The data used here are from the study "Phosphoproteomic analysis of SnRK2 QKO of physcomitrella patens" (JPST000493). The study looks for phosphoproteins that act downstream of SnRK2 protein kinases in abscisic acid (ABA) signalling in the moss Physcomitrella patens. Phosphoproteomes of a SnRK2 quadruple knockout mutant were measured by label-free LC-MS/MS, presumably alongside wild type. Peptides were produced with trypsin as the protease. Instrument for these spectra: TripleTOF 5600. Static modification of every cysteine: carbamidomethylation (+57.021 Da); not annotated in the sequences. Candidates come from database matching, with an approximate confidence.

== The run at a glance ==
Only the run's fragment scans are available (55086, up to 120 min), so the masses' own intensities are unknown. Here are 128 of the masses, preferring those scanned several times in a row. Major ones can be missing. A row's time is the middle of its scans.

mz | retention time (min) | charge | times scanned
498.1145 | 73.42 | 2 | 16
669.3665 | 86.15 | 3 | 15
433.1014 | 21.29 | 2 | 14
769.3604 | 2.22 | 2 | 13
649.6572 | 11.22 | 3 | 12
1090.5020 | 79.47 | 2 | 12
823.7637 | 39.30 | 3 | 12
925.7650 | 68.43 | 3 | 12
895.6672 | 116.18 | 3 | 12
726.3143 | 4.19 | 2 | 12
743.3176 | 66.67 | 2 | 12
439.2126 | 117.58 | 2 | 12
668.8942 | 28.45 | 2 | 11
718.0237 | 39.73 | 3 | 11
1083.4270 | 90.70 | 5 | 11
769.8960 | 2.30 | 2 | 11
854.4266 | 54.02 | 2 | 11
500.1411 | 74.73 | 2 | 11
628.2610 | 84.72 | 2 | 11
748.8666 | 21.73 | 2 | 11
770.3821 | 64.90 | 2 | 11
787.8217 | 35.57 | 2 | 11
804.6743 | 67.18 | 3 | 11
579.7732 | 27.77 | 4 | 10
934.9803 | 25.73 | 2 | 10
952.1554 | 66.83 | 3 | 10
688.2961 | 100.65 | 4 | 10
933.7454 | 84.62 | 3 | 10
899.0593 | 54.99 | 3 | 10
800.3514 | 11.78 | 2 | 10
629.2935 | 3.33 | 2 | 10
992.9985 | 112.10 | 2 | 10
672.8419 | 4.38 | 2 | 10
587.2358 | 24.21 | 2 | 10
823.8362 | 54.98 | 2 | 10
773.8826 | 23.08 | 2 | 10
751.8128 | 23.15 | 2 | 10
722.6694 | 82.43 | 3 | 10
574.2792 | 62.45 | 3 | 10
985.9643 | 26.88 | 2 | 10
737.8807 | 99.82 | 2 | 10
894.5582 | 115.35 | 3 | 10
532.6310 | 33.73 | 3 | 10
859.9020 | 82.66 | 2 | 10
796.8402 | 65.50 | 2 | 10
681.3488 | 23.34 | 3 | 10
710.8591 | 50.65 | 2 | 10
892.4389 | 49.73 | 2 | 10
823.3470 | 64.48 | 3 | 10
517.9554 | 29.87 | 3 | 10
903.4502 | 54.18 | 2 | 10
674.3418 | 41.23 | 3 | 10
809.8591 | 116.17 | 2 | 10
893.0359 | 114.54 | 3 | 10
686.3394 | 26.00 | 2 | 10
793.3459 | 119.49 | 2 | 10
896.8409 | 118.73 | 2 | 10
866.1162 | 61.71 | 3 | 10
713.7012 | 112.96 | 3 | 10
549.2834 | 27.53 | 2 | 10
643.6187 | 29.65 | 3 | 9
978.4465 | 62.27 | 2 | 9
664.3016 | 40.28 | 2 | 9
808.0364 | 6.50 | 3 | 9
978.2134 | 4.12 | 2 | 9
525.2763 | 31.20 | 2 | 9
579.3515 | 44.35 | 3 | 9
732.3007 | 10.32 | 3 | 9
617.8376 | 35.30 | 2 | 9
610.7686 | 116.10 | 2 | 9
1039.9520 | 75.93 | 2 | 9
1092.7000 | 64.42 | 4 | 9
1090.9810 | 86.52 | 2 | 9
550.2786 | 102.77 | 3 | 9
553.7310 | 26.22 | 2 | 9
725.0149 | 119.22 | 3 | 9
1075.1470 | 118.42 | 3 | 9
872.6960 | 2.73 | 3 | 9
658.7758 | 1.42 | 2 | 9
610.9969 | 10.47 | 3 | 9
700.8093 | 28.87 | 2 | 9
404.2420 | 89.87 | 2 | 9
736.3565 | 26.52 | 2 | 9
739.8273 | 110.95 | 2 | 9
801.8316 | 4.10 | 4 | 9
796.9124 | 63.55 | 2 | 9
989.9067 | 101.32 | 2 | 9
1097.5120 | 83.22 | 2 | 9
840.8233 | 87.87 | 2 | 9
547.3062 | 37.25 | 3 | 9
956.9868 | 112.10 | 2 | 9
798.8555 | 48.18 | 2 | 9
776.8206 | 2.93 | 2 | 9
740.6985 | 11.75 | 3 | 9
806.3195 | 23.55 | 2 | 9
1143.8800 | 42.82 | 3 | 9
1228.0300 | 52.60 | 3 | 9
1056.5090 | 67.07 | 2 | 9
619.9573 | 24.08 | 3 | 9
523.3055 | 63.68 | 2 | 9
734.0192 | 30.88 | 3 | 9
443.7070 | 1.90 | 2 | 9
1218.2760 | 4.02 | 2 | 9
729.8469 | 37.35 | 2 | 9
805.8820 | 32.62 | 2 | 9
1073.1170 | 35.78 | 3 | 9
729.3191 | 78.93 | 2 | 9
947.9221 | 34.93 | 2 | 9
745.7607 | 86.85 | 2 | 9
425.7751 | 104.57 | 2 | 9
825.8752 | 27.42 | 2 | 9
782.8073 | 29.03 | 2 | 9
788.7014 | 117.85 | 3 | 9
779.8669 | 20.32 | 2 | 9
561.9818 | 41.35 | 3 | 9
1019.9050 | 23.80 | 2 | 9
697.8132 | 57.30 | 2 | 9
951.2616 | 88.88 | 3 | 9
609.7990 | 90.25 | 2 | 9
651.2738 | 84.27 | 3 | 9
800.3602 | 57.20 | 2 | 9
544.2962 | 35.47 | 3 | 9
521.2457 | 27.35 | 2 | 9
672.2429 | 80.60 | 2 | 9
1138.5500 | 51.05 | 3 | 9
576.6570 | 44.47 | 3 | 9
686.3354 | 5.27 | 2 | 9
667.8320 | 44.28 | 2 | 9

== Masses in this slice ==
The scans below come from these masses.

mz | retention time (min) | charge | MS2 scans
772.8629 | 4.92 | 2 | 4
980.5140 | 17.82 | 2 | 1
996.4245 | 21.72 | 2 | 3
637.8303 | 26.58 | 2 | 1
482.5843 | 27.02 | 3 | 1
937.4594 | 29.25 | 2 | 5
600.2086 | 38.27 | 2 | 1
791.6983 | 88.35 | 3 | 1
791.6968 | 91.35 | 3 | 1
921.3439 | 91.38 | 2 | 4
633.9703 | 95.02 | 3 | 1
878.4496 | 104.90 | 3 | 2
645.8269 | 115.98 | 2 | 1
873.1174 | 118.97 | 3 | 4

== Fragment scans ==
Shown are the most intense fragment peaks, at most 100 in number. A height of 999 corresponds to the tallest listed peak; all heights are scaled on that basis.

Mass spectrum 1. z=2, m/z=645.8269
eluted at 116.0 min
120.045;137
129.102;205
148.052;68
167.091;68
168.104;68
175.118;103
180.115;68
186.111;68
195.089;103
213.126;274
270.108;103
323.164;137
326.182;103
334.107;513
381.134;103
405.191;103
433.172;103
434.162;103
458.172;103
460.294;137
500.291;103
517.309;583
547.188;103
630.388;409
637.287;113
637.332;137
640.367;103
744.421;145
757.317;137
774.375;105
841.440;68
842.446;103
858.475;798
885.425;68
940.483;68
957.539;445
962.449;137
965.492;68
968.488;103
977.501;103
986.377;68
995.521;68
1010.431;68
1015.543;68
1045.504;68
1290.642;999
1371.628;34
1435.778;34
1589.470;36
Call: ADM(ox)VNNLGTIAR
Match confidence: 99%
Assignments: 175.12 is y1; 270.11 is b3-CH4SO; 334.11 is b3; 433.17 is b4; 460.29 is y4; 500.29 is y5-NH3; 517.31 is y5; 630.39 is y6; 757.32 is b7-NH3; 841.44 is y8-NH3; 858.48 is y8; 957.54 is y9; 1045.50 is b10; 1290.64 is p

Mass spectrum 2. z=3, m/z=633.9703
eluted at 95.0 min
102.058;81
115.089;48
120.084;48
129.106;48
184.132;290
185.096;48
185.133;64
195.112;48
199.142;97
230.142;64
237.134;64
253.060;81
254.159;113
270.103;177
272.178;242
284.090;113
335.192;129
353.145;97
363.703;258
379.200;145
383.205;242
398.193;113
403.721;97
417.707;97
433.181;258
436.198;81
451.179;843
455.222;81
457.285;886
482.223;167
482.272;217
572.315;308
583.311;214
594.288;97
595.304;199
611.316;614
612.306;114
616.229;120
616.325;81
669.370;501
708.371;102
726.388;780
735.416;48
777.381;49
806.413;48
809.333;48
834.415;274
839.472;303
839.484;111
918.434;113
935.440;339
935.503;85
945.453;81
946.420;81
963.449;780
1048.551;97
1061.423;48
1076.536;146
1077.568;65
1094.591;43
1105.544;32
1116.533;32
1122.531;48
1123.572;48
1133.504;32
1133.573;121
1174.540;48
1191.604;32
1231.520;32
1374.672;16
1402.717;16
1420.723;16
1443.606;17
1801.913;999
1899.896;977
Call: RPEVEPS(ph)GELGPDGKPR
Match confidence: 99%
Assignments: 237.13 is b2-NH3; 254.16 is b2; 335.19 is y6^2+; 363.70 is y7^2+; 383.21 is b3; 417.71 is b8-H3PO4^2+; 457.29 is y4; 482.22 is b9-H3PO4^2+; 482.27 is b4; 572.32 is y5; 594.29 is b5-NH3; 611.32 is b5; 669.37 is y6; 708.37 is b6; 726.39 is y7; 777.38 is b7-H3PO4; 834.42 is b8-H3PO4; 839.47 is y8; 963.45 is b9-H3PO4; 1061.42 is b9; 1076.54 is b10-H3PO4; 1133.57 is b11-H3PO4; 1174.54 is y11-H2O; 1191.60 is y12-H3PO4; 1231.52 is b11; 1443.61 is b13; 1899.90 is p

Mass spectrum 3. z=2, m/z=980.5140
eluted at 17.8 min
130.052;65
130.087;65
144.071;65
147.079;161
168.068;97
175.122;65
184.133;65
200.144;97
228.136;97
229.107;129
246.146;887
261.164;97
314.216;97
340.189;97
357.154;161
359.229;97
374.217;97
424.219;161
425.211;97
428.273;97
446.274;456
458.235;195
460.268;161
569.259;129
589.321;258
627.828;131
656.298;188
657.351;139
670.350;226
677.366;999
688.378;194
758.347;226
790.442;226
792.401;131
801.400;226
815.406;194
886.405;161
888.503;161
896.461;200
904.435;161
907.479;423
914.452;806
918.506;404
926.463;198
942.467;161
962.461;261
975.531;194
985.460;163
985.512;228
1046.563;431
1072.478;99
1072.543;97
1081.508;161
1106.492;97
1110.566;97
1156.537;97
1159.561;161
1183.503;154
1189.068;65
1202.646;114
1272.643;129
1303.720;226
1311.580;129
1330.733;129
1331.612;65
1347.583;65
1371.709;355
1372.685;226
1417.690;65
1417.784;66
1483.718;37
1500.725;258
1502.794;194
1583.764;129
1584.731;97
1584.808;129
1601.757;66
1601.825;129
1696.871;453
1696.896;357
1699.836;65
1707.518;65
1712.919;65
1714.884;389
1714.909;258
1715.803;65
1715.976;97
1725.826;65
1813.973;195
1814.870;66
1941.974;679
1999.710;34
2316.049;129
Call: QTDIQATGVASSLVETIVQ
Match confidence: 99%
Assignments: 130.05 is y1-NH3; 147.08 is y1; 228.14 is y2-H2O; 246.15 is y2; 359.23 is y3; 460.27 is y4; 569.26 is b5-NH3; 589.32 is y5; 688.38 is y6; 888.50 is y8; 896.46 is b9-H2O; 914.45 is b9; 975.53 is y9; 985.51 is b10; 1046.56 is y10; 1072.54 is b11; 1159.56 is b12; 1202.65 is y12; 1272.64 is b13; 1303.72 is y13; 1371.71 is b14; 1483.72 is b15-NH3; 1500.73 is b15; 1502.79 is y15; 1583.76 is b16-H2O; 1601.83 is b16; 1696.87 is b17-H2O; 1712.92 is y17-H2O; 1714.88 is b17; 1813.97 is b18

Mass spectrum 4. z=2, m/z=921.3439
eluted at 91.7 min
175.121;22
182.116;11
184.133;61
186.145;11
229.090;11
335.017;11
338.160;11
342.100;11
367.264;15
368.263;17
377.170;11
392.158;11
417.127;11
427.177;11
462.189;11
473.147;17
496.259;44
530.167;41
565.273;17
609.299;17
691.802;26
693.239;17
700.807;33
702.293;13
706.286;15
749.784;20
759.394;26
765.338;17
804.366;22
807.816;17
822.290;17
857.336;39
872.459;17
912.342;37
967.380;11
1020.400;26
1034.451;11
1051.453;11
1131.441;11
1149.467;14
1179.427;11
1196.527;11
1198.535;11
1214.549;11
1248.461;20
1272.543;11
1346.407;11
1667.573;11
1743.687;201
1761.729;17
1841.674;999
Call: (ac)-ADDEGYEYGHS(ph)PSHR
Match confidence: 99%
Assignments: 175.12 is y1; 473.15 is b4; 496.26 is y4; 530.17 is b5; 565.27 is y5-H3PO4; 693.24 is b6; 700.81 is y12-H3PO4^2+; 749.78 is y12^2+; 822.29 is b7; 857.34 is y7; 912.34 is p-H2O^2+; 1020.40 is y8; 1051.45 is y9-H3PO4; 1131.44 is y9-H2O; 1149.47 is y9; 1179.43 is b10; 1214.55 is y10-H3PO4; 1248.46 is b11-H3PO4; 1346.41 is b11; 1667.57 is b14; 1841.67 is p

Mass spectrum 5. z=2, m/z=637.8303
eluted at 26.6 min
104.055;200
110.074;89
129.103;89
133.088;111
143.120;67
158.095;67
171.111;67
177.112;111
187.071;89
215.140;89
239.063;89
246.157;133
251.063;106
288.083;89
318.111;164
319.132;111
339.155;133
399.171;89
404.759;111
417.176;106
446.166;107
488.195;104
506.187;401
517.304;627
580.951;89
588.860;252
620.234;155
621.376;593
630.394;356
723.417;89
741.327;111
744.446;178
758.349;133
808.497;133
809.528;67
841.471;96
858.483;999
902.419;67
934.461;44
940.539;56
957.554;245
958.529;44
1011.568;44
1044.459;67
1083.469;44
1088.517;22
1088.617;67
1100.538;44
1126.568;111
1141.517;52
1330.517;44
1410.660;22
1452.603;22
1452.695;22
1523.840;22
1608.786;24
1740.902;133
Against scan 1, the neutral mass is about 15.99 Da lighter. Shared peaks include scan 1's y5, y6, y8 and y9. Moved by the same mass: that scan's b3 to 318.11, b4 to 417.18.
Call: ADMVNNLGTIAR
Match confidence: 99%
Assignments: 104.06 is immonium M; 158.10 is y1-NH3; 171.11 is int. LG; 187.07 is b2; 215.14 is int. TI; 246.16 is y2; 318.11 is b3; 399.17 is b4-H2O; 417.18 is b4; 517.30 is y5; 630.39 is y6; 741.33 is b7-NH3; 744.45 is y7; 758.35 is b7; 858.48 is y8; 940.54 is y9-NH3; 957.55 is y9; 1100.54 is b11

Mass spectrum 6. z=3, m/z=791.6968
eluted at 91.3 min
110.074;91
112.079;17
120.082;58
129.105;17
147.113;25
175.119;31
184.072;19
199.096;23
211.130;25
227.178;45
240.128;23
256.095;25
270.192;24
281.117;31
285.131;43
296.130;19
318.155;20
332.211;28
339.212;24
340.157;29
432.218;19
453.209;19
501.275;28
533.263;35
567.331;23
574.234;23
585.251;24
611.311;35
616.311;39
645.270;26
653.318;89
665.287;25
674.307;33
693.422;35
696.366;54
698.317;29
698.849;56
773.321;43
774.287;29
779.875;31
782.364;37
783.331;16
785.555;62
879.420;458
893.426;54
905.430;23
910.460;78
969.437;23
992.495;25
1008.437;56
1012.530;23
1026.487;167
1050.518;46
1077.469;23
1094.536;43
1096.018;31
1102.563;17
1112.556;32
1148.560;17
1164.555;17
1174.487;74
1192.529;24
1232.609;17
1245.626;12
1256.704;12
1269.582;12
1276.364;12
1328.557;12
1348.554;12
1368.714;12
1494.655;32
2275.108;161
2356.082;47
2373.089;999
Call: RLS(ph)LDEVDTTHFPESYLDR
Match confidence: 99%
Assignments: 110.07 is immonium H; 120.08 is immonium F; 175.12 is y1; 270.19 is b2; 318.16 is y5-H2O^2+; 339.21 is b3-H3PO4; 567.33 is b5-H3PO4; 653.32 is y5; 665.29 is b11-H2O^2+; 674.31 is b11^2+; 696.37 is b6-H3PO4; 698.85 is b12-H3PO4^2+; 782.36 is y6; 879.42 is y7; 893.43 is b7; 910.46 is b8-H3PO4; 1008.44 is b8; 1026.49 is y8; 1112.56 is b10-H3PO4; 1192.53 is b10-H2O; 1494.66 is b12

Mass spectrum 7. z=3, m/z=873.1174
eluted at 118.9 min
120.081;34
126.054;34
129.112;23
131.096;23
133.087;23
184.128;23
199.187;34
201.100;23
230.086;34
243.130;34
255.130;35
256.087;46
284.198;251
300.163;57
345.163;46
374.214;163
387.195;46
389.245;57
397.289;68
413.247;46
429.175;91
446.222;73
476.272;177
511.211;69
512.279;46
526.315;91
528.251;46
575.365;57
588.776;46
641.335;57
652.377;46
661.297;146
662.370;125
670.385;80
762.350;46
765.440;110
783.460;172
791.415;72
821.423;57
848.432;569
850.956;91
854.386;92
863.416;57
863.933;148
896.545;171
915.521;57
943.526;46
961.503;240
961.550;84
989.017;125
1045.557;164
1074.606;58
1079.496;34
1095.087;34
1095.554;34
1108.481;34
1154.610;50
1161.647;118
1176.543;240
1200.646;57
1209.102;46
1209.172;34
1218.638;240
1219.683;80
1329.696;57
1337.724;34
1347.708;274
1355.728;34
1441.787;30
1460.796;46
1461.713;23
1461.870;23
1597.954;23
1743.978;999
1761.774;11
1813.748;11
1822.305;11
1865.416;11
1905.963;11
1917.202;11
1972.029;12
Call: AENNVLFEGILLKPSMVTPGAECK
Match confidence: 90%
Assignments: 120.08 is immonium F; 429.18 is b4; 511.21 is b5-NH3; 528.25 is b5; 588.78 is y11^2+; 641.34 is b6; 661.30 is y6; 762.35 is y7; 850.96 is y16^2+; 989.02 is y18^2+; 1045.56 is y19^2+; 1079.50 is y10; 1095.09 is y20^2+; 1176.54 is y11; 1200.65 is b11; 1441.79 is b13

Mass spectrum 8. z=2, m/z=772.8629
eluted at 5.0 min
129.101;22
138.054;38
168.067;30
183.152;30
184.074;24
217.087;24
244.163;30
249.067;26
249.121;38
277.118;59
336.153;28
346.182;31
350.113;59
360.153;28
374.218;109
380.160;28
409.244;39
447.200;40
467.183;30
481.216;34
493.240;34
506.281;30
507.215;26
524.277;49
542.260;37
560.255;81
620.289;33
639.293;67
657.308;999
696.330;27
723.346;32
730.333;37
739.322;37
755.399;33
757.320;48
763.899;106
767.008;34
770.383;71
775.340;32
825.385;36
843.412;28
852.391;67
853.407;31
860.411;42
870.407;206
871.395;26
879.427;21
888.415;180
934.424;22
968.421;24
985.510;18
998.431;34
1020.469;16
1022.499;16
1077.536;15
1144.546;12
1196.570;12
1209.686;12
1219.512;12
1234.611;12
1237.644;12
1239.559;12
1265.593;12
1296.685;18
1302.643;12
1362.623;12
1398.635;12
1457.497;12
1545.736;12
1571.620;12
Call: FETFSYLPPLTDD
Match confidence: 99%
Assignments: 249.07 is y2; 249.12 is a2; 277.12 is b2; 336.15 is int. TFS; 350.11 is y3; 360.15 is b3-H2O; 409.24 is int. PPLT; 507.22 is b4-H2O; 560.26 is y5; 639.29 is y6-H2O; 657.31 is y6; 757.32 is b6-H2O; 770.38 is y7; 775.34 is b6; 870.41 is b7-H2O; 888.42 is b7; 1020.47 is y9

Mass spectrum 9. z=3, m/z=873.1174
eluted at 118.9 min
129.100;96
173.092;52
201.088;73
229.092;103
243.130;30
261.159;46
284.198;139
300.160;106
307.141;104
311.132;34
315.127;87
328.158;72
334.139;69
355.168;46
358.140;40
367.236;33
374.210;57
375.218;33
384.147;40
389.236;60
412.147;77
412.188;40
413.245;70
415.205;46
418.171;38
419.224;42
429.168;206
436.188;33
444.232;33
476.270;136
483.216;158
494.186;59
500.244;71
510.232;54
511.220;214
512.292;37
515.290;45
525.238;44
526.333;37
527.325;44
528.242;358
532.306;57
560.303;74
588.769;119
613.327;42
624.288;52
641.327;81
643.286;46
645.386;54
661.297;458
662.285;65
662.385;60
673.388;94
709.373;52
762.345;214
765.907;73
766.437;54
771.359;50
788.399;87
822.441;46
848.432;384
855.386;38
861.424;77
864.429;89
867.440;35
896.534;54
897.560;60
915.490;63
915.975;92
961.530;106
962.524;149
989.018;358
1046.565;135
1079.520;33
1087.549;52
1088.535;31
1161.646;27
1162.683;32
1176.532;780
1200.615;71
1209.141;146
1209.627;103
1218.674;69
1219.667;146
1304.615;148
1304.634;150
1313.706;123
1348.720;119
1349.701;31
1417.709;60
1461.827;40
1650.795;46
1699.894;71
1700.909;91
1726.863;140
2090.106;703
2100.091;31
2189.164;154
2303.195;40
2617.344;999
The same precursor as scan 7 and at about the same time. The peaks in common include scan 7's b4, b5, b6, y6, y7, y11, y11^2+ and y18^2+.
Call: AENNVLFEGILLKPSMVTPGAECK
Match confidence: 99%
Assignments: 173.09 is a2; 201.09 is b2; 229.09 is int. NN; 261.16 is int. LF; 284.20 is int. GIL; 307.14 is y2; 315.13 is b3; 334.14 is int. FEG; 412.15 is b4-NH3; 418.17 is y3-H2O; 429.17 is b4; 436.19 is y3; 500.24 is a5; 510.23 is b5-H2O; 511.22 is b5-NH3; 528.24 is b5; 588.77 is y11^2+; 613.33 is a6; 624.29 is b6-NH3; 641.33 is b6; 643.29 is y6-H2O; 661.30 is y6; 709.37 is y13^2+; 762.35 is y7; 765.91 is y14^2+; 771.36 is b7-NH3; 788.40 is b7; 822.44 is y15^2+; 861.42 is y8; 867.44 is p-NH3^3+; 915.49 is y17^2+; 989.02 is y18^2+; 1087.55 is b10; 1176.53 is y11; 1200.62 is b11; 1209.14 is y22^2+; 1304.63 is y12; 1313.71 is b12; 1417.71 is y13; 1700.91 is y16; 2090.11 is y19; 2189.16 is y20; 2303.20 is y21; 2617.34 is p

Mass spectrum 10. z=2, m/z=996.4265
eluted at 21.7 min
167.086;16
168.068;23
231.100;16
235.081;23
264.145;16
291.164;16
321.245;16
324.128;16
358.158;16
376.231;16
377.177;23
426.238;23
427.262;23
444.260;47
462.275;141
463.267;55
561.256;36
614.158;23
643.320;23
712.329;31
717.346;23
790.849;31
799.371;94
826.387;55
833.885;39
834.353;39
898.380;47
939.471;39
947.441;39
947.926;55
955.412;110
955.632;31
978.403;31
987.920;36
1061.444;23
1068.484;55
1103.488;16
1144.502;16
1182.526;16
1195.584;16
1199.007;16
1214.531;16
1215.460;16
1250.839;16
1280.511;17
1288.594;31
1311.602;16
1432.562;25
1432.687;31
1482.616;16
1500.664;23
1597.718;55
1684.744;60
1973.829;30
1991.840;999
Call: LNS(ph)PPDGYLGGESNGYGSK
Match confidence: 99%
Assignments: 291.16 is y3; 712.33 is y7; 790.85 is y16-NH3^2+; 799.37 is y16^2+; 826.39 is b8-H3PO4; 833.89 is y17-H3PO4^2+; 898.38 is y9; 939.47 is b9-H3PO4; 947.44 is p-H3PO4^2+; 955.41 is y10; 987.92 is p-NH3^2+; 1068.48 is y11; 1182.53 is b12-H3PO4; 1214.53 is y12-NH3; 1280.51 is b12; 1288.59 is y13; 1500.66 is y15; 1597.72 is y16; 1991.84 is p

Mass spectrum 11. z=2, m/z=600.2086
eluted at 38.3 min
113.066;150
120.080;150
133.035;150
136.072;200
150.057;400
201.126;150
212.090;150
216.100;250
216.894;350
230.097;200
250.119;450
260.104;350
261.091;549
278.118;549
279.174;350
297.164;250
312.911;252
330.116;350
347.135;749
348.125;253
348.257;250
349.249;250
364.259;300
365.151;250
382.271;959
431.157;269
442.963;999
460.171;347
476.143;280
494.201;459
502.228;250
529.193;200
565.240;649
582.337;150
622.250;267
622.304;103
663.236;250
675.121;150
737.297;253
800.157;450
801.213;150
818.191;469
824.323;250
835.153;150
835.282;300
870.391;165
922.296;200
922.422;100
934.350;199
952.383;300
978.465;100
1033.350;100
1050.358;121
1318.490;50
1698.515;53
Call: NYS(ph)FAGDSQM
Match confidence: 99%
Assignments: 120.08 is immonium F; 150.06 is y1; 216.10 is int. SQ; 250.12 is a2; 260.10 is b2-H2O; 261.09 is b2-NH3; 278.12 is b2; 347.14 is b3-H3PO4; 348.13 is y3-NH3; 365.15 is y3; 494.20 is b4-H3PO4; 565.24 is b5-H3PO4; 622.25 is b6-H3PO4; 737.30 is b7-H3PO4; 824.32 is b8-H3PO4; 835.28 is b7; 922.30 is b8; 952.38 is b9-H3PO4; 1033.35 is b9-NH3; 1050.36 is b9

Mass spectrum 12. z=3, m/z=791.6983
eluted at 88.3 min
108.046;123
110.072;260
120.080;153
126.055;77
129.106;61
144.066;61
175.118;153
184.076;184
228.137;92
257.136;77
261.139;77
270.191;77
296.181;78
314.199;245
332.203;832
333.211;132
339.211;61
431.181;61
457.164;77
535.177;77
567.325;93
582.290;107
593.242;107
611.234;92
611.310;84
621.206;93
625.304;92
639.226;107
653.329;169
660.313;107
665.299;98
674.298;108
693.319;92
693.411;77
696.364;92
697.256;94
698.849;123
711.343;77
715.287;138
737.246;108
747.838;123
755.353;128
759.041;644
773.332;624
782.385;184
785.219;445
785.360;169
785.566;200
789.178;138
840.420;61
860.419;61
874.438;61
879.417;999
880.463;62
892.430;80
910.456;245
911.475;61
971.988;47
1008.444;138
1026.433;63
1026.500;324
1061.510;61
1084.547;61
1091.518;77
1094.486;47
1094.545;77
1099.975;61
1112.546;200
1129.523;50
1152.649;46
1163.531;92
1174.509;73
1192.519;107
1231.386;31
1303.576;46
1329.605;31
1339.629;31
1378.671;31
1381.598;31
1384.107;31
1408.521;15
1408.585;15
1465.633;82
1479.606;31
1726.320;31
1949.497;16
The same precursor as scan 6, but 3 min earlier. Shared peaks include scan 6's b2, b8, b11^2+, y1, y5, y7 and y8.
Call: RLS(ph)LDEVDTTHFPESYLDR
Match confidence: 99%
Assignments: 110.07 is immonium H; 120.08 is immonium F; 175.12 is y1; 270.19 is b2; 339.21 is b3-H3PO4; 567.33 is b5-H3PO4; 625.30 is b11-H3PO4^2+; 653.33 is y5; 665.30 is b5; 674.30 is b11^2+; 696.36 is b6-H3PO4; 698.85 is b12-H3PO4^2+; 747.84 is b12^2+; 759.04 is p-H3PO4^3+; 879.42 is y7; 910.46 is b8-H3PO4; 1008.44 is b8; 1026.50 is y8; 1099.98 is b18^2+; 1112.55 is b10-H3PO4; 1163.53 is y9; 1192.52 is b10-H2O; 1329.61 is b11-H2O

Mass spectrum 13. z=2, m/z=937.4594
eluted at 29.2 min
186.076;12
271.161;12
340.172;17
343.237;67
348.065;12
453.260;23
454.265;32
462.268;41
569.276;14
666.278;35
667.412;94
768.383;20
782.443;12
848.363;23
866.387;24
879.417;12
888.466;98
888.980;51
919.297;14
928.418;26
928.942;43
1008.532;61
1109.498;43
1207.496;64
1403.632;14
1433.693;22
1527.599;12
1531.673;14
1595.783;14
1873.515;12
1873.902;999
Call: RNS(ph)IDSLPEDPVQPVK
Match confidence: 85%
Assignments: 340.17 is b3-H3PO4; 343.24 is y3; 453.26 is b4-H3PO4; 454.27 is y4-NH3; 667.41 is y6; 782.44 is y7; 848.36 is b7-H2O; 866.39 is b7; 888.47 is p-H3PO4^2+; 928.94 is p-NH3^2+; 1008.53 is y9; 1207.50 is b10; 1403.63 is b12; 1433.69 is b13-H3PO4; 1531.67 is b13; 1873.90 is p

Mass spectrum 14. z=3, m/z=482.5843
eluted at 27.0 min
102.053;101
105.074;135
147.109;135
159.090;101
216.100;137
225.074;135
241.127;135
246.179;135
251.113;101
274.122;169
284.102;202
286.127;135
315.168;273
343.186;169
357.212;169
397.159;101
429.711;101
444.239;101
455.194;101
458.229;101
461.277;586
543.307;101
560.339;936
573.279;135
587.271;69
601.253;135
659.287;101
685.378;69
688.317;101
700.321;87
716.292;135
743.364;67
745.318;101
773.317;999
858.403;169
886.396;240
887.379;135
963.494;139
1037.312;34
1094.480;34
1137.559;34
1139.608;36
Call: DWREEGIVSQVK
Match confidence: 90%
Assignments: 159.09 is immonium W; 246.18 is y2; 274.12 is a2; 284.10 is b2-H2O; 343.19 is int. WR; 357.21 is y3-NH3; 444.24 is y4-NH3; 461.28 is y4; 543.31 is y5-NH3; 560.34 is y5; 716.29 is b5; 745.32 is a6; 773.32 is b6; 858.40 is a7; 886.40 is b7

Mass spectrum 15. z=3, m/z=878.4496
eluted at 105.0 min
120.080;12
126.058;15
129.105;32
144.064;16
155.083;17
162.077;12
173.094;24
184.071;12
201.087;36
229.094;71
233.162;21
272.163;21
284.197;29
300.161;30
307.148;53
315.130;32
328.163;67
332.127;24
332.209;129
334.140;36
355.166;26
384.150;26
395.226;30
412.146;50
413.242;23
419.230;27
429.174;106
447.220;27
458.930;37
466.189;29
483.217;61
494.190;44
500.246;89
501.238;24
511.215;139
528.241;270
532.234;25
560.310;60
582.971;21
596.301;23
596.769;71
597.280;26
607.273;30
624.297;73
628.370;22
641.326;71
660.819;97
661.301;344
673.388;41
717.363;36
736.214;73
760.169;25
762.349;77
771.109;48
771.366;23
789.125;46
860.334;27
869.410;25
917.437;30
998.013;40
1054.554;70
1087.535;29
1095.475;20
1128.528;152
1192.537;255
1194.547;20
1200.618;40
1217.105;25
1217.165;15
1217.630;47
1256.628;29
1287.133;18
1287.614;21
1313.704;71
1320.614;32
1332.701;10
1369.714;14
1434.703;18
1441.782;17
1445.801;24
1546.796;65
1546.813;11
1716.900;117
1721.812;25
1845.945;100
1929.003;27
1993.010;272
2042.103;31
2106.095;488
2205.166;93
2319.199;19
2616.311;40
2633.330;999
Against scan 7, this peptide measures about 16.00 Da heavier. Recurring here: scan 7's b4, b5, b6, b13, y6 and y7. Moved by the same mass, divided by the ion's charge: that scan's y10 to 1095.48, y11 to 1192.54, y11^2+ to 596.77.
Call: AENNVLFEGILLKPSM(ox)VTPGAECK
Match confidence: 99%
Assignments: 120.08 is immonium F; 155.08 is int. PG; 173.09 is a2; 201.09 is b2; 229.09 is int. NN; 284.20 is int. GIL; 307.15 is y2; 315.13 is b3; 328.16 is int. NNV; 332.13 is int. PSM(ox); 334.14 is int. FEG; 412.15 is b4-NH3; 413.24 is int. EGIL; 429.17 is b4; 500.25 is a5; 511.22 is b5-NH3; 528.24 is b5; 596.77 is y11^2+; 624.30 is b6-NH3; 641.33 is b6; 660.82 is y12^2+; 661.30 is y6; 717.36 is y13^2+; 762.35 is y7; 771.37 is b7-NH3; 917.44 is b8; 1087.54 is b10; 1095.48 is y10; 1128.53 is y11-CH4SO; 1192.54 is y11; 1200.62 is b11; 1256.63 is y12-CH4SO; 1313.70 is b12; 1320.61 is y12; 1369.71 is y13-CH4SO; 1441.78 is b13; 1546.80 is y14; 1716.90 is y16; 1845.95 is y17; 1929.00 is y18-CH4SO; 1993.01 is y18; 2042.10 is y19-CH4SO; 2106.10 is y19; 2205.17 is y20; 2319.20 is y21; 2633.33 is p

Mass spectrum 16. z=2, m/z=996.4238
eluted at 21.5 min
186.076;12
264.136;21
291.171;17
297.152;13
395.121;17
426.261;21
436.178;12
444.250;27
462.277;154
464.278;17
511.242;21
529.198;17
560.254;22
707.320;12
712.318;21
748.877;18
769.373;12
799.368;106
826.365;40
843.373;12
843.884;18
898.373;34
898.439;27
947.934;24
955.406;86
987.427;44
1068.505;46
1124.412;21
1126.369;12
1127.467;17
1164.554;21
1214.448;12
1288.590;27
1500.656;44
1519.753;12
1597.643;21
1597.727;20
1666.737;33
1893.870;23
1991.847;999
Same precursor as scan 10 and at about the same time. Shared peaks include scan 10's y7, y9, y10, y11, y13, y15, y16 and y16^2+.
Call: LNS(ph)PPDGYLGGESNGYGSK
Match confidence: 99%
Assignments: 291.17 is y3; 297.15 is b3-H3PO4; 511.24 is y5; 712.32 is y7; 799.37 is y16^2+; 826.37 is b8-H3PO4; 898.37 is y9; 955.41 is y10; 987.43 is p-H2O^2+; 1068.51 is y11; 1288.59 is y13; 1500.66 is y15; 1597.73 is y16; 1666.74 is y17-H3PO4; 1991.85 is p

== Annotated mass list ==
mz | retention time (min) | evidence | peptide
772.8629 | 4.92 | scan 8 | FETFSYLPPLTDD
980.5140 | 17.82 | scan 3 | QTDIQATGVASSLVETIVQ
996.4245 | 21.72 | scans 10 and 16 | LNS(ph)PPDGYLGGESNGYGSK
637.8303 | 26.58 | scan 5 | ADMVNNLGTIAR
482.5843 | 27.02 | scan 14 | DWREEGIVSQVK
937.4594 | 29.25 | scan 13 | RNS(ph)IDSLPEDPVQPVK
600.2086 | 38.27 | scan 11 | NYS(ph)FAGDSQM
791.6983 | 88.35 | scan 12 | RLS(ph)LDEVDTTHFPESYLDR
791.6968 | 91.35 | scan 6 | RLS(ph)LDEVDTTHFPESYLDR
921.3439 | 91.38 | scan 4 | (ac)-ADDEGYEYGHS(ph)PSHR
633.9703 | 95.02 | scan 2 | RPEVEPS(ph)GELGPDGKPR
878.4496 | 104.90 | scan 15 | AENNVLFEGILLKPSM(ox)VTPGAECK
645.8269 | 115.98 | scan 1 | ADM(ox)VNNLGTIAR
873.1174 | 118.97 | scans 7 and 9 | AENNVLFEGILLKPSMVTPGAECK